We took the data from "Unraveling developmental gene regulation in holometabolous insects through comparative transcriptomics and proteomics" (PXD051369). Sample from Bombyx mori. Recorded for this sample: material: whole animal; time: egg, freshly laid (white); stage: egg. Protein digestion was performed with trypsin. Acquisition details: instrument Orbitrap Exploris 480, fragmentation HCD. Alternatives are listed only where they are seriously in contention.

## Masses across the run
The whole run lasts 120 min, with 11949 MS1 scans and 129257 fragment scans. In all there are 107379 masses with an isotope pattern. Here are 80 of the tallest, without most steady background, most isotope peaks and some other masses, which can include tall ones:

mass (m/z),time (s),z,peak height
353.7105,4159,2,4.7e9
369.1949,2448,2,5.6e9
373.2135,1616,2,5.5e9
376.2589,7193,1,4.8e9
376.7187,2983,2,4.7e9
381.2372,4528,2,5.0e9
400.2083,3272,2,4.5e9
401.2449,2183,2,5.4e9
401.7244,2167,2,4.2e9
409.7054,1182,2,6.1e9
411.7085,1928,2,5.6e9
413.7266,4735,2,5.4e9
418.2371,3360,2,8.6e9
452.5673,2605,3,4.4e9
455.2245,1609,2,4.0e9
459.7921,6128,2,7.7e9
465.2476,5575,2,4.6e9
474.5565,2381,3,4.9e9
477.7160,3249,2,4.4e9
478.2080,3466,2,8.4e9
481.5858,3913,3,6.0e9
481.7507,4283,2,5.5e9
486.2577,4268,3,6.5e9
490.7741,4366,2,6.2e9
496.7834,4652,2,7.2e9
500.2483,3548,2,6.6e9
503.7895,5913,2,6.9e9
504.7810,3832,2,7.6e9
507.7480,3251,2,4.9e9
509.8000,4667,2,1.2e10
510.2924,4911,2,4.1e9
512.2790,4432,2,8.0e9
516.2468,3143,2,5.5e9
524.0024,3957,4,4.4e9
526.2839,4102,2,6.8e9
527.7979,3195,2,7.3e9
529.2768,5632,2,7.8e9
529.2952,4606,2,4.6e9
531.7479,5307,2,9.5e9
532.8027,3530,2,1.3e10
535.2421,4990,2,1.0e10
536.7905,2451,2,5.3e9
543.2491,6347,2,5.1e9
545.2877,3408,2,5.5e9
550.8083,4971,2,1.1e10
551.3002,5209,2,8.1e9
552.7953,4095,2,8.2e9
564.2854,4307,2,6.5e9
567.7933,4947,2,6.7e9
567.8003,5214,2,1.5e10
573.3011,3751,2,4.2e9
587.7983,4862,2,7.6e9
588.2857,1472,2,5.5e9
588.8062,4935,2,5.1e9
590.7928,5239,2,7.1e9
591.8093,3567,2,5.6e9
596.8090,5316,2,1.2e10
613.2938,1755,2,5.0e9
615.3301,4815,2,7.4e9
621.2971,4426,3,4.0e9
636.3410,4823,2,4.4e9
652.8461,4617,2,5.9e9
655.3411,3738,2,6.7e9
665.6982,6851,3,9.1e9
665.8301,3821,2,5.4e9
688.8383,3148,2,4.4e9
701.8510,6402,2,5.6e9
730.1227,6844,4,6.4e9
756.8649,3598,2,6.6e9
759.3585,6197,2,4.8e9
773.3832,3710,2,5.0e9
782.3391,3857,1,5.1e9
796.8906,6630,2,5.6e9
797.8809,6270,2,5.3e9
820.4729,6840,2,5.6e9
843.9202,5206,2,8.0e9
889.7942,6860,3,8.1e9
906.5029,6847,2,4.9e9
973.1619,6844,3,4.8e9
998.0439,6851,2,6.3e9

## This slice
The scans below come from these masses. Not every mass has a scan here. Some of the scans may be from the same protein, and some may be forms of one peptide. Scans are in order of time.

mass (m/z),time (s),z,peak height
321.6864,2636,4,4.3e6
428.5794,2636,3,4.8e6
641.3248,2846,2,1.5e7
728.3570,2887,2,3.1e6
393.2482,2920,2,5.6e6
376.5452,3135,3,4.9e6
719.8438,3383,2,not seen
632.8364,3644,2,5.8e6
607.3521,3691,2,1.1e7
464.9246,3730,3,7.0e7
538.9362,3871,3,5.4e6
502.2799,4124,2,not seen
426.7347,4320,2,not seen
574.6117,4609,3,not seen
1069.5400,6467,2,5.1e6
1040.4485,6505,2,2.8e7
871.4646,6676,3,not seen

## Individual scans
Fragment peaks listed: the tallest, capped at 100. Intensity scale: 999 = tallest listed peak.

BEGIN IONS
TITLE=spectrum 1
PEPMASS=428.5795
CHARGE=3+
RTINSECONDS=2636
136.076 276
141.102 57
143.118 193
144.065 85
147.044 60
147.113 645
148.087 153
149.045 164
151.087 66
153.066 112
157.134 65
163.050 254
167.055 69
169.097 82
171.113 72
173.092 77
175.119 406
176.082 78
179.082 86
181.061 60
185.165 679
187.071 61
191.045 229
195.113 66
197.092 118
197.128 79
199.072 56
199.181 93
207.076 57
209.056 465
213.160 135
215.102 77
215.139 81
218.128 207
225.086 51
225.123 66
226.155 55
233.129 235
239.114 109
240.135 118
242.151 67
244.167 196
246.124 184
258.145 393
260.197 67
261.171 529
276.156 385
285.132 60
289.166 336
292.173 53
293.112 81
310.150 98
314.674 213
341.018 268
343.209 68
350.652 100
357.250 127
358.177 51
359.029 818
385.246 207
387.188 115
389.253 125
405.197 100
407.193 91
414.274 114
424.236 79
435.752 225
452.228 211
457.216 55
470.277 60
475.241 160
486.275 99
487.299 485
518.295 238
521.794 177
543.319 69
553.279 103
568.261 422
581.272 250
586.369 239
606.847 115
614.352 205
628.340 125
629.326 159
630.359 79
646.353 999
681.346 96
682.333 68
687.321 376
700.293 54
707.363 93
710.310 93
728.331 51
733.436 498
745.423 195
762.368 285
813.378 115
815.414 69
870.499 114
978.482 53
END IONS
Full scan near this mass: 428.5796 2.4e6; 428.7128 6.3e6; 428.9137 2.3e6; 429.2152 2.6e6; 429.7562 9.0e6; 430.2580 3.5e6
Fragment matches: y1+ 175.119, y4+ 487.299, y5+ 586.369, y6+ 733.436, y7+ 870.499, y7++ 435.752, y8++ 486.275, y9++ 521.794, y11++ 606.847, b3+ 242.151, y4-NH3+ 470.277
ID: AGIATHFVPSKR
Conf.: strong, 90%
Other contenders: none in contention
Protein: 3-hydroxyisobutyryl-CoA hydrolase, mitochondrial (A0A8R2QV38)

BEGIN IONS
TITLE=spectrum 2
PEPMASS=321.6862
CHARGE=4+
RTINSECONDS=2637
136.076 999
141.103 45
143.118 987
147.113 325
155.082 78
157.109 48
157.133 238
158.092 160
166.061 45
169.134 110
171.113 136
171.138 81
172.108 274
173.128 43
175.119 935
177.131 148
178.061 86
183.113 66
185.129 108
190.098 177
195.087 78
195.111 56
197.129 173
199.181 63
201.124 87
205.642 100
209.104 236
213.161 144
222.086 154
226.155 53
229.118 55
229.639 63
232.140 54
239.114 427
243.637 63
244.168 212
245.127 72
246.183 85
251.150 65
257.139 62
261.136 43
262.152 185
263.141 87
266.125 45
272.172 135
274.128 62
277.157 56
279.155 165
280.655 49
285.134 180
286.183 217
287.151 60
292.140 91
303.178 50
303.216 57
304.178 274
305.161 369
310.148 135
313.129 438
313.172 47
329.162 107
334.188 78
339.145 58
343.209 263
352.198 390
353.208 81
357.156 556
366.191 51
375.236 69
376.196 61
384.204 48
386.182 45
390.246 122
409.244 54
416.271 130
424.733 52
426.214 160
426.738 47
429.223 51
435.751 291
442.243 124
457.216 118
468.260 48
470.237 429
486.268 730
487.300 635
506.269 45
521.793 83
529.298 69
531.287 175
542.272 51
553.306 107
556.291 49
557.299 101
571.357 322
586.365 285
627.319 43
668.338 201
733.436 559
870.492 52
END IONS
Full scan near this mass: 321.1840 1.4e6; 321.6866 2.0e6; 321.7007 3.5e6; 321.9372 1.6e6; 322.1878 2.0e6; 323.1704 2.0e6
The same neutral mass as scan 1, at another charge and at about the same time. Shared peaks include scan 1's y1+, y4+, y5+, y6+, y7+, y7++, y8++ and y9++.
Fragment matches: y1+ 175.119, y2+ 303.216, y3+ 390.246, y4+ 487.300, y5+ 586.365, y6+ 733.436, y7+ 870.492, y7++ 435.751, y8++ 486.268, y9++ 521.793, y1-H2O+ 157.109, y1-NH3+ 158.092, internal HFV 384.204, internal THF 386.182, internal ATHF 457.216
ID: AGIATHFVPSKR
Conf.: very strong, 99%
Other contenders: none in contention
Protein: 3-hydroxyisobutyryl-CoA hydrolase, mitochondrial (A0A8R2QV38)

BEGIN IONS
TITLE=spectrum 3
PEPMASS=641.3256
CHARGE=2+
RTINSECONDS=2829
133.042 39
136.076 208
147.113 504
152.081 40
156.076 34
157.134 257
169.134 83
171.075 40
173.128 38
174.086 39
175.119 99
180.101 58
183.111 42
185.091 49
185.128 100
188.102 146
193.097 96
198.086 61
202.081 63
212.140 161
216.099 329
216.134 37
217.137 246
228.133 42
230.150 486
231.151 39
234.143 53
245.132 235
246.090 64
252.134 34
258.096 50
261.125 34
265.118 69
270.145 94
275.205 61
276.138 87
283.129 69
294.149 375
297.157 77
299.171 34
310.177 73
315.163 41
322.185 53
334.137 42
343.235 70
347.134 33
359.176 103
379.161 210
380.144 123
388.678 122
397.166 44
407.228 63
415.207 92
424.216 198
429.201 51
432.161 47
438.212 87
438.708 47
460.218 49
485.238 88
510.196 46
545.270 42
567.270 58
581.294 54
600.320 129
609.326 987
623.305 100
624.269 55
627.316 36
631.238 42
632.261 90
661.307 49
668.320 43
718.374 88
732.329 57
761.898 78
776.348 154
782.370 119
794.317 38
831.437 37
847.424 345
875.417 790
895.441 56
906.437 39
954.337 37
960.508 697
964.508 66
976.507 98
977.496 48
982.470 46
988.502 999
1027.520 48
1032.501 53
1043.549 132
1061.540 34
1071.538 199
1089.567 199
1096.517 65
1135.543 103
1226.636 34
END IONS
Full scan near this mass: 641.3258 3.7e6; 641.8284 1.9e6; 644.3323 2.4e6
Fragment matches: y1+ 147.113, y2+ 234.143, y5+ 567.270, y6+ 668.320, y7+ 782.370, y8+ 895.441, y9+ 982.470, y10+ 1096.517, b2+ 185.128, b3+ 299.171, y2-H2O+ 216.134, a2+ 157.134
ID: ALNSLNTSM[Oxidation]VSK with an M+1 precursor
Conf.: weak, 50%
Other contenders: none in contention
Protein: 3-hydroxyisobutyryl-CoA hydrolase, mitochondrial (A0A8R2QV38), if the peptide is right

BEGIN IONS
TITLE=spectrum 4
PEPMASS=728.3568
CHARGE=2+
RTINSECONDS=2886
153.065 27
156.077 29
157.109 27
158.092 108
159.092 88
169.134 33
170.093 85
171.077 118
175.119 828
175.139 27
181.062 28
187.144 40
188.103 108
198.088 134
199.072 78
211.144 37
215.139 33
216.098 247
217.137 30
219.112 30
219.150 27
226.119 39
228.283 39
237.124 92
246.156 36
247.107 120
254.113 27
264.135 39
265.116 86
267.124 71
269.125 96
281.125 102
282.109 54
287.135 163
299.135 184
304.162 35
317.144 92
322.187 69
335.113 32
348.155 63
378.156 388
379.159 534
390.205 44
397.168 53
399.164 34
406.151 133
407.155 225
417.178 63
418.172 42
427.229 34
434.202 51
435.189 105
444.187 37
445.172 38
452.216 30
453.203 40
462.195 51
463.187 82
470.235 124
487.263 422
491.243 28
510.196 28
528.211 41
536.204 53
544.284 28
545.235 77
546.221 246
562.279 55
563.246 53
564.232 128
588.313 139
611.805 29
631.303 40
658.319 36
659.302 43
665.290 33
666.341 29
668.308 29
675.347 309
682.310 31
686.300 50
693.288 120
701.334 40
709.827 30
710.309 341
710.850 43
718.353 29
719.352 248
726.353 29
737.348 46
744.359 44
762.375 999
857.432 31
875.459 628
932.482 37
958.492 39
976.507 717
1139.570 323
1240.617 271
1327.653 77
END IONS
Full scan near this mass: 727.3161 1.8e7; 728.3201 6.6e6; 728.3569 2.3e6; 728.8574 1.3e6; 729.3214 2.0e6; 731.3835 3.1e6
Fragment matches: y1+ 175.119, y2+ 246.156, y5+ 487.263, y6+ 588.313, y7+ 675.347, y8+ 762.375, y9+ 875.459, y10+ 976.507, y11+ 1139.570, y12+ 1240.617, y13+ 1327.653, b2+ 216.098, b3+ 317.144, y1-H2O+ 157.109, y1-NH3+ 158.092, y5-NH3+ 470.235, y7-NH3+ 658.319, y8-H2O+ 744.359, y10-H2O+ 958.492, y12-H2O++ 611.805, b2-H2O+ 198.088, b2-NH3+ 199.072, b3-H2O+ 299.135, b4-H2O+ 462.195, b4-NH3+ 463.187, b5-H2O+ 563.246, b5-NH3+ 564.232, a2+ 188.103, precursor-H2O++ 719.352, internal TL-CO 187.144, internal TL 215.139, internal TY-CO 237.124, internal TY-H2O 247.107, internal TY 265.116
ID: QSTYTLSSTPGSAR
Conf.: very strong, 99%
Other contenders: none in contention
Protein: Uncharacterized protein (A0A8R2AH50)

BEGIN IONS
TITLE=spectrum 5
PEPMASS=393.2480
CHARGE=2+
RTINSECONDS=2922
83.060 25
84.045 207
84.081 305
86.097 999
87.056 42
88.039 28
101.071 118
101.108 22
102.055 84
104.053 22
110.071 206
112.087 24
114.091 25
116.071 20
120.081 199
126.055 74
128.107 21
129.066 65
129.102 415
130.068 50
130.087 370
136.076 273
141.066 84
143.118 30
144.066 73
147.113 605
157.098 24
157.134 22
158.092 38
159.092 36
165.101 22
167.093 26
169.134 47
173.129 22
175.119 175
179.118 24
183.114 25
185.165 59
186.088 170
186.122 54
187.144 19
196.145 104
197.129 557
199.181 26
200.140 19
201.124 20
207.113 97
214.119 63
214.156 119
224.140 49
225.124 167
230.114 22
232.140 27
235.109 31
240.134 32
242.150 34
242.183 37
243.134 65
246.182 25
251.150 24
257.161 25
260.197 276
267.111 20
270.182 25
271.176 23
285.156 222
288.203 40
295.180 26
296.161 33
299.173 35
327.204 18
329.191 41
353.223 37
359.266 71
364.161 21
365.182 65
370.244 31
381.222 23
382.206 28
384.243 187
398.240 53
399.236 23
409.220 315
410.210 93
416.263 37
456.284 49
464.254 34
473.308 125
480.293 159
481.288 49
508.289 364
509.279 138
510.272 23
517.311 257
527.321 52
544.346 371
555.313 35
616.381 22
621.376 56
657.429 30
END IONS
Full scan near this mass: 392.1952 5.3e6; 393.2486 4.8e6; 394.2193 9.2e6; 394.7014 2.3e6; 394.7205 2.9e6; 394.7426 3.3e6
Fragment matches: y1+ 147.113, y2+ 260.197, y3+ 359.266, y4+ 473.308, y5+ 544.346, y6+ 657.429, b2+ 242.150, y1-H2O+ 129.102, y1-NH3+ 130.087, y4-NH3+ 456.284, y5-NH3+ 527.321, b2-H2O+ 224.140, b2-NH3+ 225.124, b3-H2O+ 295.180, b3-NH3+ 296.161, b4-H2O+ 409.220, b5-H2O+ 508.289, b6-H2O+ 621.376, a1+ 101.071, a2+ 214.156, precursor-H2O++ 384.243, internal AN-CO 158.092, internal AN 186.088, internal NV-CO 186.122, internal NV 214.119, internal ANV 285.156, internal LAN 299.173, internal NVI 327.204, internal LANV 398.240, imm. Q-NH3 84.045, imm. K-NH3 84.081, imm. L/I 86.097, imm. N 87.056, imm. K 101.108
ID: QLANVIK
Conf.: very strong, 99%
Other contenders: none in contention
Protein: Uncharacterized protein (A0A8R2AH50)

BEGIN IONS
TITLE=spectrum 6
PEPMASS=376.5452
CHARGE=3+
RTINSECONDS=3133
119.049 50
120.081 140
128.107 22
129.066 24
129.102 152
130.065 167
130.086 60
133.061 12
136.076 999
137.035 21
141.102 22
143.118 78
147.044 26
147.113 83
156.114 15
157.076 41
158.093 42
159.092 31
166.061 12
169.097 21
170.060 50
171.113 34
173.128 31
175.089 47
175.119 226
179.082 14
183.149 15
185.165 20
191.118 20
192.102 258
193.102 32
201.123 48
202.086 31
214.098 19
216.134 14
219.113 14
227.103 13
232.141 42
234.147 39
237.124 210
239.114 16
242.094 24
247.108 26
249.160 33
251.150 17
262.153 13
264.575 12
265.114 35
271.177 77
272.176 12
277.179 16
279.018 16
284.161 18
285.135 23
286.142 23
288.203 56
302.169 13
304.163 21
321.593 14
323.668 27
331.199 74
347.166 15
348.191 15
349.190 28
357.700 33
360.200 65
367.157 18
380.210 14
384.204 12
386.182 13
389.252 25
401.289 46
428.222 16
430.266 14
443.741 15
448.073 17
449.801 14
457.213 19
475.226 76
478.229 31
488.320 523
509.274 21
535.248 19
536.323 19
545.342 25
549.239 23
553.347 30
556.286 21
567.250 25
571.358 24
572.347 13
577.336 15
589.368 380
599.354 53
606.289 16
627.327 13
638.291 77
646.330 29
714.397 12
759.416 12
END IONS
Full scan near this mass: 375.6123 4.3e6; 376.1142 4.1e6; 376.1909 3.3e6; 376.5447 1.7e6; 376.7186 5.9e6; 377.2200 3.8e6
Relative to scan 2, the neutral mass is about 156.10 Da lighter. Moved by the same mass: that scan's y2+ to 147.113 (y1+ here), y3+ to 234.147 (y2+ here), y4+ to 331.199 (y3+ here), y5+ to 430.266 (y4+ here), y6+ to 577.336 (y5+ here).
Fragment matches: y1+ 147.113, y2+ 234.147, y3+ 331.199, y4+ 430.266, y5+ 577.336, y6+ 714.397, y6++ 357.700, y8++ 443.741, b2+ 129.066, y1-H2O+ 129.102, y1-NH3+ 130.086, y2-H2O+ 216.134, y6-NH3++ 349.190, imm. F 120.081
ID: AGIATHFVPSK
Conf.: strong, 90%
Other contenders: none in contention
Protein: 3-hydroxyisobutyryl-CoA hydrolase, mitochondrial (A0A8R2QV38)

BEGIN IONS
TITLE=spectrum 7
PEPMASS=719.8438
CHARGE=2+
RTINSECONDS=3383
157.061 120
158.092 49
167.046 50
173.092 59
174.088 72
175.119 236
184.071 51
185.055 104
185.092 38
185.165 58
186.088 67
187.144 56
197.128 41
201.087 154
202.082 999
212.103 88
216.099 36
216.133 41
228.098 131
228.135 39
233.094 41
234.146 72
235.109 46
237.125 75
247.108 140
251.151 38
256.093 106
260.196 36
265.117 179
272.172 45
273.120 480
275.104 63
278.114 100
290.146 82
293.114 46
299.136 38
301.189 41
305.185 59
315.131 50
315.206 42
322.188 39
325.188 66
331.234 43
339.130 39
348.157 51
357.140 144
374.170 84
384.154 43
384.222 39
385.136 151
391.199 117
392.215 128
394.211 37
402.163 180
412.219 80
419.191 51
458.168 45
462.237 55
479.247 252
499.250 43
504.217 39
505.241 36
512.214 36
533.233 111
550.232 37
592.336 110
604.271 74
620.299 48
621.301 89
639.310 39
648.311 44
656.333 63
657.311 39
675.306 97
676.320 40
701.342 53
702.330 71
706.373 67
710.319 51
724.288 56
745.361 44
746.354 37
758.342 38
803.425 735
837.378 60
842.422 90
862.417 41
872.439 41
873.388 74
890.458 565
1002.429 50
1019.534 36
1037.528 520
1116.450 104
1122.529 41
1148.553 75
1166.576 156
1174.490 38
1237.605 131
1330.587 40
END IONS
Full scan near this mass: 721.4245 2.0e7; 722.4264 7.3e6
Fragment matches: y2+ 234.146, y3+ 305.185, y4+ 392.215, y5+ 479.247, y6+ 592.336, y7+ 706.373, y8+ 803.425, y9+ 890.458, y10+ 1037.528, y11+ 1166.576, y12+ 1237.605, b2+ 202.082, b3+ 273.120, b4+ 402.163, y2-H2O+ 216.133, y9-H2O+ 872.439, y11-H2O+ 1148.553, b2-H2O+ 184.071, b2-NH3+ 185.055, b3-NH3+ 256.093, b4-H2O+ 384.154, b4-NH3+ 385.136, a2+ 174.088, a4+ 374.170, internal NA-CO 158.092, internal AE-CO 173.092, internal SP 185.092, internal NA 186.088, internal AE 201.087, internal PN 212.103, internal NL 228.135, internal FS 235.109, internal SPN 299.136, internal NAE 315.131, internal PNL 325.188, internal AEF 348.157, internal SPNL 412.219, internal PNLSS 499.250
ID: SNAEFSPNLSSASK
Conf.: very strong, 99%
Other contenders: none in contention
Protein: Uncharacterized protein (A0A8R2AH50)

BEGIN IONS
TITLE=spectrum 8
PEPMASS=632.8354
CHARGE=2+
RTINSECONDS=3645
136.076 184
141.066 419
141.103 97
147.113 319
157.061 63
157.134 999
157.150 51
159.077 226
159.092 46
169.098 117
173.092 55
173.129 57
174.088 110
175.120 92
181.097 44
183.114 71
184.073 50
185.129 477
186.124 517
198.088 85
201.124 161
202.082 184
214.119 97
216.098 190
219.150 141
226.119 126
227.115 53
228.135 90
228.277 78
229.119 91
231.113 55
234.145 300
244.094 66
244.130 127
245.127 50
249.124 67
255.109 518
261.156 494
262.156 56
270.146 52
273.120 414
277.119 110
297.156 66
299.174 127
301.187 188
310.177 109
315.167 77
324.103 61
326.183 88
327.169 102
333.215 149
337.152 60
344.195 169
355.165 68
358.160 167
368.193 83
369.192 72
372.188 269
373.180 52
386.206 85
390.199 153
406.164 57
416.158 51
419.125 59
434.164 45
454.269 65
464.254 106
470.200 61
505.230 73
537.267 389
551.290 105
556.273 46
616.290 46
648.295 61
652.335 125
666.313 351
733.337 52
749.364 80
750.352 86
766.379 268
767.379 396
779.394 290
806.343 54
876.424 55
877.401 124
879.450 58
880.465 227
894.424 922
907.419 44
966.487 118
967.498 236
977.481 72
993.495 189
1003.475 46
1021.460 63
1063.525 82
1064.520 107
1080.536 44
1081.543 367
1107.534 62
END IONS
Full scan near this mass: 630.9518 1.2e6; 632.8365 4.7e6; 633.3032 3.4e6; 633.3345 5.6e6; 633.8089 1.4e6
Fragment matches: y1+ 147.113, y2+ 234.145, y3+ 333.215, y4+ 464.254, y5+ 551.290, y6+ 652.335, y7+ 766.379, y9+ 966.487, y10+ 1080.536, b2+ 185.129, b3+ 299.174, b4+ 386.206, b4-H2O+ 368.193, a2+ 157.134, internal LNS-H2O 297.156, internal LNS 315.167
ID: ALNSLNTSMVSK
Conf.: very strong, 99%
Other contenders: none in contention
Protein: 3-hydroxyisobutyryl-CoA hydrolase, mitochondrial (A0A8R2QV38)
Probable co-eluting peptide: GTNVNLEFENK [z=2] - b2+ 159.077, y2+ 261.156, b3+ 273.120, b4+ 372.188, y3+ 390.199, y4+ 537.267, y5+ 666.313, y6+ 779.394

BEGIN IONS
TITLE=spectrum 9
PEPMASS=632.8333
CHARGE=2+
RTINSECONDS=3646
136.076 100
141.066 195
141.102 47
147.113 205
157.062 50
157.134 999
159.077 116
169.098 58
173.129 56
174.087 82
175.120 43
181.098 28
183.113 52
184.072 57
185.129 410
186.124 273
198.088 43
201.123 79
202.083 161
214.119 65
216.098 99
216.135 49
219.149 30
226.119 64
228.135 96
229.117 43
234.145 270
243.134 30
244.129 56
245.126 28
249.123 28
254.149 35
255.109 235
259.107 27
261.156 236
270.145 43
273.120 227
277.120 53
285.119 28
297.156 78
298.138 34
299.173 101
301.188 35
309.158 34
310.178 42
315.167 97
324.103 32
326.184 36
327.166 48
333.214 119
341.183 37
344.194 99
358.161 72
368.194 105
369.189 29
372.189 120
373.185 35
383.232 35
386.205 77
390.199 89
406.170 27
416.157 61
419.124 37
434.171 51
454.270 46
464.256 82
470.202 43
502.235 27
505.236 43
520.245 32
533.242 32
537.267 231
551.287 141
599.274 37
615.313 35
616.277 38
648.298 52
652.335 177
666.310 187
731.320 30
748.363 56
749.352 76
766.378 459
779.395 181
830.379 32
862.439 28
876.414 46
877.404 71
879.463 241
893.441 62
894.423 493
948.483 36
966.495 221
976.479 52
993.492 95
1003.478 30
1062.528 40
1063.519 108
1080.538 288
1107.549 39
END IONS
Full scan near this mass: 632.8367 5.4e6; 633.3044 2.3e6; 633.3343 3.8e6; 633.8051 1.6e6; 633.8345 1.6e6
The same precursor as scan 8 and at about the same time. Recurring here: scan 8's y2+, y3+, y4+, y5+, y6+, y7+, y9+ and y10+.
Fragment matches: y1+ 147.113, y2+ 234.145, y3+ 333.214, y4+ 464.256, y5+ 551.287, y6+ 652.335, y7+ 766.378, y8+ 879.463, y9+ 966.495, y10+ 1080.538, b2+ 185.129, b3+ 299.173, b4+ 386.205, y2-H2O+ 216.135, y7-H2O+ 748.363, y7-NH3+ 749.352, y8-NH3+ 862.439, y9-H2O+ 948.483, y10-H2O+ 1062.528, y10-NH3+ 1063.519, b4-H2O+ 368.194, a2+ 157.134, internal SL-CO 173.129, internal NS-CO 174.087, internal SL-H2O 183.113, internal NS-H2O 184.072, internal NT-H2O 198.088, internal SL 201.123, internal NS 202.083, internal NT 216.098, internal LN 228.135, internal LNS-H2O 297.156, internal LNS 315.167, internal NTSM 434.171
ID: ALNSLNTSMVSK
Conf.: very strong, 99%
Other contenders: none in contention
Protein: 3-hydroxyisobutyryl-CoA hydrolase, mitochondrial (A0A8R2QV38)
Probable co-eluting peptide: GTNVNLEFENK [z=2] - b2+ 159.077, y2+ 261.156, b3+ 273.120, b4+ 372.189, y3+ 390.199, y4+ 537.267, y5+ 666.310, y6+ 779.395, y7+ 893.441

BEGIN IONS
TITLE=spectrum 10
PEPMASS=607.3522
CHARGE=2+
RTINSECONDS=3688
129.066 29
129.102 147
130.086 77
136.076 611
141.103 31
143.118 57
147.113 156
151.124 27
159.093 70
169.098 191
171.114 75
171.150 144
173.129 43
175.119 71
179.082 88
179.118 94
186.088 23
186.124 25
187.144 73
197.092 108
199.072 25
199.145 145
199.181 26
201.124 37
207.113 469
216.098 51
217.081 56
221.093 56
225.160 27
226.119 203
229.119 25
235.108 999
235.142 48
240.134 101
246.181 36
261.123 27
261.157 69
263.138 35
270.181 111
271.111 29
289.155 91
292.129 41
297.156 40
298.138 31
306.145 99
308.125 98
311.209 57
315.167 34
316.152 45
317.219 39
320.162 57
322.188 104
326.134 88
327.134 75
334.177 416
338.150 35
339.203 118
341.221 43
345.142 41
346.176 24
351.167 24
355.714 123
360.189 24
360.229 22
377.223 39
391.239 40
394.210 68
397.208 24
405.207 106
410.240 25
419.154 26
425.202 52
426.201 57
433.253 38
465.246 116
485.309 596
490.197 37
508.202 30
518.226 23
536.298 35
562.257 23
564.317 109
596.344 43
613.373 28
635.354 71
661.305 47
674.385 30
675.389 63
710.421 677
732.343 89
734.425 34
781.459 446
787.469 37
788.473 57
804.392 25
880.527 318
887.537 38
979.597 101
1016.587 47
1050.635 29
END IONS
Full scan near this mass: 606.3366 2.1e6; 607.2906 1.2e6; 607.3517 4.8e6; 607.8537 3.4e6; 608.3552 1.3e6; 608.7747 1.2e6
Fragment matches: y1+ 147.113, y2+ 246.181, y3+ 317.219, y5+ 485.309, y6+ 613.373, y7+ 710.421, y7++ 355.714, y8+ 781.459, y9+ 880.527, y10+ 979.597, y11+ 1050.635, b2+ 235.108, b3+ 334.177, y1-H2O+ 129.102, y1-NH3+ 130.086, y6-NH3+ 596.344, a2+ 207.113, internal AP-CO 141.103, internal AV-CO 143.118, internal AP 169.098, internal AV 171.114, internal VV-CO 171.150, internal VV 199.145, internal PQ 226.119, internal PAA 240.134, internal AVV 270.181, internal APQ 297.156, internal PAAV 339.203, internal AVVA 341.221, internal APQP 394.210, internal PQPAA 465.246, internal PQPAAV 564.317, imm. Y 136.076
ID: YAVVAPQPAAVK
Conf.: very strong, 99%
Other contenders: none in contention
Protein: Keratinocyte-associated protein 2 (692887, Q2F5Z2) (or a close relative)

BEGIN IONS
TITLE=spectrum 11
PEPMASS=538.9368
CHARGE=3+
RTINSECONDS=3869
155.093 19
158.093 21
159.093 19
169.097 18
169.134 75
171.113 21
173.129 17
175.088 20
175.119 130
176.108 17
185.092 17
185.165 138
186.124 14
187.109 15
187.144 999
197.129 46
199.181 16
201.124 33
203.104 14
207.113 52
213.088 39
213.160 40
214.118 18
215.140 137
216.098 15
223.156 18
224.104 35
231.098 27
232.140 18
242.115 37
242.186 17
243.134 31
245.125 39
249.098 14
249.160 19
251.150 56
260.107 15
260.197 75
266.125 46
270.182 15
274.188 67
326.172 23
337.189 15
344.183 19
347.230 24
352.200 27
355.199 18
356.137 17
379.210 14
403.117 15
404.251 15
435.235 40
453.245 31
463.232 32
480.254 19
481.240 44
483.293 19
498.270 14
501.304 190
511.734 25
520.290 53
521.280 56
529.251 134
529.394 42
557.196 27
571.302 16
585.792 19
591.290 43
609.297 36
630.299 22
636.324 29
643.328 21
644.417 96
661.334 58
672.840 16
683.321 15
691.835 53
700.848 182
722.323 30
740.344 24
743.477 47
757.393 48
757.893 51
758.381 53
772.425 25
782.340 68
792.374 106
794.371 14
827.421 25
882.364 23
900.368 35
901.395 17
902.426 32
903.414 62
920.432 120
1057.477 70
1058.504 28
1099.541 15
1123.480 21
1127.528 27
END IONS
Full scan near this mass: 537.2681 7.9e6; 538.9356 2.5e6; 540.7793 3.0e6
Fragment matches: y2+ 260.197, y3+ 347.230, y4+ 404.251, y5+ 501.304, y6+ 661.334, y7+ 792.374, y8+ 920.432, y9++ 529.251, y10++ 585.792, y11++ 636.324, y12++ 700.848, b2+ 215.140, b3+ 344.183, y2-H2O+ 242.186, y5-H2O+ 483.293, y6-H2O+ 643.328, y8-H2O+ 902.426, y8-NH3+ 903.414, y12-H2O++ 691.835, b2-H2O+ 197.129, b3-H2O+ 326.172, a2+ 187.144, internal SL-CO 173.129, internal SL 201.124, internal ET-CO 203.104, internal ET-H2O 213.088, internal LH-CO 223.156, internal PGS-H2O 224.104, internal ET 231.098, internal PGS 242.115, internal LE 243.134, internal LH 251.150, internal QM 260.107, internal HQ 266.125, internal TLH 352.200, internal PGSL 355.199, internal LHQ 379.210, internal TLHQ 480.254, internal ETLH 481.240, internal HQMC[Carbamidomethyl] 557.196
ID: TLETLHQMC[Carbamidomethyl]PGSLK
Conf.: very strong, 99%
Other contenders: none in contention
Protein: 3-hydroxyisobutyryl-CoA hydrolase, mitochondrial (A0A8R2QV38)

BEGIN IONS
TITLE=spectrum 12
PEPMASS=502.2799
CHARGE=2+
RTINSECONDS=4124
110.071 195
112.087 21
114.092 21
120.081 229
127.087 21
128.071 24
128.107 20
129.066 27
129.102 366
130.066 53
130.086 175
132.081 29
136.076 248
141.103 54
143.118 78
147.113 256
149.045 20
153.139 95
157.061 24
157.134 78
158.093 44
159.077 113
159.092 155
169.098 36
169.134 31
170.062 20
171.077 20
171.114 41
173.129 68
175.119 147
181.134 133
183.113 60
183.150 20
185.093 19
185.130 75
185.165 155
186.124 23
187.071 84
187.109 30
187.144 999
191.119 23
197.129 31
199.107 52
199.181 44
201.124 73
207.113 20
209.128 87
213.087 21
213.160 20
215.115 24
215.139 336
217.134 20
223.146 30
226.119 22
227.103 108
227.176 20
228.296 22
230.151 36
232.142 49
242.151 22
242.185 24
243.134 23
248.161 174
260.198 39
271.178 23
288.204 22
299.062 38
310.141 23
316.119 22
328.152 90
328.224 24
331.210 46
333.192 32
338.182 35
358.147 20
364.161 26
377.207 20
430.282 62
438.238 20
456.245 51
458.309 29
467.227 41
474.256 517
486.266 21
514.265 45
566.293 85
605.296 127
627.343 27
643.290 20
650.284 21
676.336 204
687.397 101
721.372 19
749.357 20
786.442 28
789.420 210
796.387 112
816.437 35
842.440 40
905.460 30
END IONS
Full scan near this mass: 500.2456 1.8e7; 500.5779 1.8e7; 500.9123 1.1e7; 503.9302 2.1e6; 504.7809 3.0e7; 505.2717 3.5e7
Fragment matches: y1+ 147.113, y2+ 248.161, y3+ 377.207, y4+ 474.256, y5+ 605.296, y6+ 676.336, y7+ 789.420, b2+ 215.139, b3+ 328.224, y1-H2O+ 129.102, y1-NH3+ 130.086, y2-H2O+ 230.151, y4-H2O+ 456.245, b2-H2O+ 197.129, a2+ 187.144, internal IA-CO 157.134, internal IA 185.130, internal PE-CO 199.107, internal LI-CO 199.181, internal PE 227.103, internal LI 227.176, internal PET-H2O 310.141, internal PET 328.152
ID: TLIAMPETK
Conf.: very strong, 99%
Other contenders: none in contention
Protein: 3-hydroxyisobutyryl-CoA hydrolase, mitochondrial (A0A8R2QV38)
Probable co-eluting peptide: LRDELTNVVEYR [z=3] - y1+ 175.119, y2+ 338.182, y3+ 467.227, b4+ 514.265, y4+ 566.293, b5+ 627.343, b7+ 842.440

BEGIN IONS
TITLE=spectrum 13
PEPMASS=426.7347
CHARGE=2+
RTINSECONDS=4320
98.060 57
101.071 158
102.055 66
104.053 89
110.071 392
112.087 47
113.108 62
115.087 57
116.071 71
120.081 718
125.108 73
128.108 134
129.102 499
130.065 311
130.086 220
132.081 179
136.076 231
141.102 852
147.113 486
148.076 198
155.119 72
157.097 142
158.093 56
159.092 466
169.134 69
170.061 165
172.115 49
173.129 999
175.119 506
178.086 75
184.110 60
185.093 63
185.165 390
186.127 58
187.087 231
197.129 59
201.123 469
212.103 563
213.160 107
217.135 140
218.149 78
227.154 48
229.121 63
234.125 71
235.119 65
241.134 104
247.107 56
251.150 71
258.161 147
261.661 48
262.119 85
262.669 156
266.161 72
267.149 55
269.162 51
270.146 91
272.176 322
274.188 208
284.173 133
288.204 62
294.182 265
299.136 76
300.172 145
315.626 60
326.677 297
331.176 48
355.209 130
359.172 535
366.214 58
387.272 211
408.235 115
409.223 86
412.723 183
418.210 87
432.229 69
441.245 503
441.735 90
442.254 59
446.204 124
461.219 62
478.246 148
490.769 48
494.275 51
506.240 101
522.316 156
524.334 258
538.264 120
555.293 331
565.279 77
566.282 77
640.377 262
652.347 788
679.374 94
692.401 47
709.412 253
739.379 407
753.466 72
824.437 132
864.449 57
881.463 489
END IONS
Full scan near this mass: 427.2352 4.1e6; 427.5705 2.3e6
Fragment matches: y1+ 147.113, y2+ 294.182, y4+ 555.293, y5+ 652.347, y5++ 326.677, y6+ 739.379, b2+ 201.123, y1-H2O+ 129.102, y1-NH3+ 130.086, y4-NH3+ 538.264, a2+ 173.129, internal SPN 299.136, internal PNF 359.172, internal SPNF 446.204, internal PNFF 506.240, imm. F 120.081
ID: ISPNFFK
Conf.: strong, 90%
Other contenders: none in contention
Protein: Uncharacterized protein (A0A8R2AH50)
Probable co-eluting peptide: LWVGNGEHIVR [z=3] - y1+ 175.119, y2+ 274.188, b2+ 300.172, y3+ 387.272, y4+ 524.334, y7+ 824.437, y8+ 881.463

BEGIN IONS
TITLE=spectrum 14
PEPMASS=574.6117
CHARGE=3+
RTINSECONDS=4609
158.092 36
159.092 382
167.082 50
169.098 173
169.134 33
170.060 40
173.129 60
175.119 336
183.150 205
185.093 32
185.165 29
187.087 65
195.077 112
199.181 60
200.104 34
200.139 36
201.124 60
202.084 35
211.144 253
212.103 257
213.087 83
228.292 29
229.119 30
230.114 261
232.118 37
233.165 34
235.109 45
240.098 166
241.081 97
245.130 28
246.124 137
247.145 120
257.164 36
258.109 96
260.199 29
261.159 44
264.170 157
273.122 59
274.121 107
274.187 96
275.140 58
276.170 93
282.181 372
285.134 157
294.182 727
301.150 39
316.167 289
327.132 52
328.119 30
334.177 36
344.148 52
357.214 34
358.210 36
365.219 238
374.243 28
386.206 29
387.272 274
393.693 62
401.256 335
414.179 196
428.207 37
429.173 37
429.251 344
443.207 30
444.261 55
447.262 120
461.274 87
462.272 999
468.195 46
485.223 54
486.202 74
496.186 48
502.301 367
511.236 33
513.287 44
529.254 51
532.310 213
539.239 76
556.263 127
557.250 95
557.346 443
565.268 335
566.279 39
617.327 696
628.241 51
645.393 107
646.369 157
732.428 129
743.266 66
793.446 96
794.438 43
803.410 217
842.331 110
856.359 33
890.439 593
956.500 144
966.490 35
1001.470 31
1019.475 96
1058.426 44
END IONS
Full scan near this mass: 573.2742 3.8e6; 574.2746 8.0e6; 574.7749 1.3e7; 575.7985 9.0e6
Fragment matches: y2+ 260.199, y3+ 374.243, y4+ 461.274, y5+ 532.310, y6+ 645.393, y7+ 732.428, b2+ 285.134, b3+ 414.179, b4+ 511.236, b7+ 842.331, y3-NH3+ 357.214, b8-H2O++ 486.202, b9-H2O+ 1058.426
ID: FHEPSEDFSLASNIK with an M+1 precursor
Conf.: strong, 90%
Other contenders: none in contention
Protein: 3-hydroxyisobutyryl-CoA hydrolase, mitochondrial (A0A8R2QV38)

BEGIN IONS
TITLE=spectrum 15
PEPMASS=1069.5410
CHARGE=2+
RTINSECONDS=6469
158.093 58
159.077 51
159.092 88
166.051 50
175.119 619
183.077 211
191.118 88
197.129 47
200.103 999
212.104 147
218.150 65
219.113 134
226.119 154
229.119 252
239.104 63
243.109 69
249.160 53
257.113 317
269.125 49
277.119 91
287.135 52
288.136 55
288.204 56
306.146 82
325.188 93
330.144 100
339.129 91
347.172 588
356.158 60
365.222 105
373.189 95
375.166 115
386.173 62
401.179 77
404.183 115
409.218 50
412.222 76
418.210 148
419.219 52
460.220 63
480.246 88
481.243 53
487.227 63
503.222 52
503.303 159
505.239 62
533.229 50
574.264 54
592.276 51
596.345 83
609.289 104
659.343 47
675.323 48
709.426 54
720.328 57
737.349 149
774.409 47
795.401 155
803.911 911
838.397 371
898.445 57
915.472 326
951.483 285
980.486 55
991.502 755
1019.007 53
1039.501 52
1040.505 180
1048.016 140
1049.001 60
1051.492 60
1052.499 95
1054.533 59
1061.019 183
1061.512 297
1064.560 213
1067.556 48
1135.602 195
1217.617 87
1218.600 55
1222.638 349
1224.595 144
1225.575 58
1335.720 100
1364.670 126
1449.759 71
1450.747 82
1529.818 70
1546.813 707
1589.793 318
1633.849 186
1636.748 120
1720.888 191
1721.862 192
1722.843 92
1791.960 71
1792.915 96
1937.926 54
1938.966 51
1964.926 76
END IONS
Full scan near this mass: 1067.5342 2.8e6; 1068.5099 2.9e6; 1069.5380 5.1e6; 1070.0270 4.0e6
Fragment matches: y2+ 218.150, y3+ 365.222, y4+ 480.246, y5+ 609.289, y6+ 737.349, y7+ 838.397, y8+ 951.483, y9+ 1064.560, y10+ 1135.602, y11+ 1222.638, y12+ 1335.720, y13+ 1449.759, y14+ 1546.813, y15+ 1633.849, y16+ 1720.888, y18+ 1938.966, b2+ 200.103, b3+ 347.172, b4+ 418.210, b5+ 505.239, b6+ 592.276, y6-NH3+ 720.328, b2-NH3+ 183.077, b3-NH3+ 330.144, b4-NH3+ 401.179, b5-H2O+ 487.227, b6-H2O+ 574.264, b9-H2O+ 898.445, internal AS 159.077, internal FA-CO 191.118, internal PN 212.104, internal FA 219.113, internal FAS-H2O 288.136, internal FAS 306.146, internal PNL 325.188, internal SPNL 412.222, internal PNLSAL 596.345
ID: AQFASSPNLSALLTQEDFAK
Conf.: very strong, 99%
Other contenders: none in contention
Protein: Uncharacterized protein (A0A8R2AH50)

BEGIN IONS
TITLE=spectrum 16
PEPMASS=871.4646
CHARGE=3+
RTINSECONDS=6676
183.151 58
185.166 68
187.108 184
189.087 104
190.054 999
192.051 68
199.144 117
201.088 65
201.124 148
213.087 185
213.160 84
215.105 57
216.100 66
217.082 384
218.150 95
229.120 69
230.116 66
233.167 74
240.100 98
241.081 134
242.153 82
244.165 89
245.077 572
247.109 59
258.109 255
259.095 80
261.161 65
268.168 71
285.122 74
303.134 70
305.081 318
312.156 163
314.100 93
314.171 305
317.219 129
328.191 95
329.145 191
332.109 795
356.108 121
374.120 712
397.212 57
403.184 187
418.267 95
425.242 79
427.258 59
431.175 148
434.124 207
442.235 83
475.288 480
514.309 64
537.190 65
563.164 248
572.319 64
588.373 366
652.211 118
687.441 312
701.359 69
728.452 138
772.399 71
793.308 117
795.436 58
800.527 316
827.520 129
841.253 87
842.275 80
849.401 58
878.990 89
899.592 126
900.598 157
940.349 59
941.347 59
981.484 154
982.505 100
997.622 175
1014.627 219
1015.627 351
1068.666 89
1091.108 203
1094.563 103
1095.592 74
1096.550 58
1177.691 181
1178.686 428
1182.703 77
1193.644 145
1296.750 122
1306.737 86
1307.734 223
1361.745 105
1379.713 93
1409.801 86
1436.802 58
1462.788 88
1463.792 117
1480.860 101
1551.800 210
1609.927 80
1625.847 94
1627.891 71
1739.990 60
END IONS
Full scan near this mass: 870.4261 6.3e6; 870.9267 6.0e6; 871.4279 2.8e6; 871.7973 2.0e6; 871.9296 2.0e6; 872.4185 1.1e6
Fragment matches: y2+ 244.165, y4+ 514.309, y6+ 728.452, y7+ 827.520, y9+ 997.622, y10+ 1068.666, y11+ 1182.703, y12+ 1296.750, y13+ 1409.801, y14+ 1480.860, y15+ 1609.927, y16++ 878.990, y20++ 1091.108, b3+ 303.134, y16-NH3+ 1739.990, b3-H2O+ 285.122
ID: SSQEPDVLFEALNNAGIVTLNRPK
Conf.: strong, 90%
Other contenders: none in contention
Protein: 3-hydroxyisobutyryl-CoA hydrolase, mitochondrial (A0A8R2QV38)

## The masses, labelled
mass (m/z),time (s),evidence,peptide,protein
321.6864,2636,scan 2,AGIATHFVPSKR,"3-hydroxyisobutyryl-CoA hydrolase, mitochondrial (A0A8R2QV38)"
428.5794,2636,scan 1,AGIATHFVPSKR,"3-hydroxyisobutyryl-CoA hydrolase, mitochondrial (A0A8R2QV38)"
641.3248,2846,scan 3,ALNSLNTSM[Oxidation]VSK with an M+1 precursor (uncertain),"3-hydroxyisobutyryl-CoA hydrolase, mitochondrial (A0A8R2QV38), if the peptide is right"
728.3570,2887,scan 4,QSTYTLSSTPGSAR,Uncharacterized protein (A0A8R2AH50)
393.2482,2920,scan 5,QLANVIK,Uncharacterized protein (A0A8R2AH50)
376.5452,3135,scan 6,AGIATHFVPSK,"3-hydroxyisobutyryl-CoA hydrolase, mitochondrial (A0A8R2QV38)"
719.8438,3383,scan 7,SNAEFSPNLSSASK,Uncharacterized protein (A0A8R2AH50)
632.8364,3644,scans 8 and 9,ALNSLNTSMVSK,"3-hydroxyisobutyryl-CoA hydrolase, mitochondrial (A0A8R2QV38)"
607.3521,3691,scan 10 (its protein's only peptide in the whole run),YAVVAPQPAAVK,Keratinocyte-associated protein 2 (Q2F5Z2) (or a close relative) (rests on one peptide)
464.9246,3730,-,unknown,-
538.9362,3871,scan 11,TLETLHQMC[Carbamidomethyl]PGSLK,"3-hydroxyisobutyryl-CoA hydrolase, mitochondrial (A0A8R2QV38)"
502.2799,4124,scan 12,TLIAMPETK,"3-hydroxyisobutyryl-CoA hydrolase, mitochondrial (A0A8R2QV38)"
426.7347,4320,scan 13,ISPNFFK,Uncharacterized protein (A0A8R2AH50)
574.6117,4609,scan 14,FHEPSEDFSLASNIK with an M+1 precursor,"3-hydroxyisobutyryl-CoA hydrolase, mitochondrial (A0A8R2QV38)"
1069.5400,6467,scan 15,AQFASSPNLSALLTQEDFAK,Uncharacterized protein (A0A8R2AH50)
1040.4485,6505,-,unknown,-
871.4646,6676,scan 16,SSQEPDVLFEALNNAGIVTLNRPK,"3-hydroxyisobutyryl-CoA hydrolase, mitochondrial (A0A8R2QV38)"

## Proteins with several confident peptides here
- Scans 1, 2, 6, 8, 9, 11, 12, 14 and 16: 7 peptides of 3-hydroxyisobutyryl-CoA hydrolase, mitochondrial (A0A8R2QV38). These scans cover residues 20-55, 144-152, 191-202, 226-240 and 269-282 of its 366 residues. Scan 3 may belong here too.
- Scans 4, 5, 7, 13 and 15: 5 peptides of Uncharacterized protein (A0A8R2AH50). These scans cover residues 215-228, 261-267, 300-319, 351-357 and 396-409 of its 426 residues.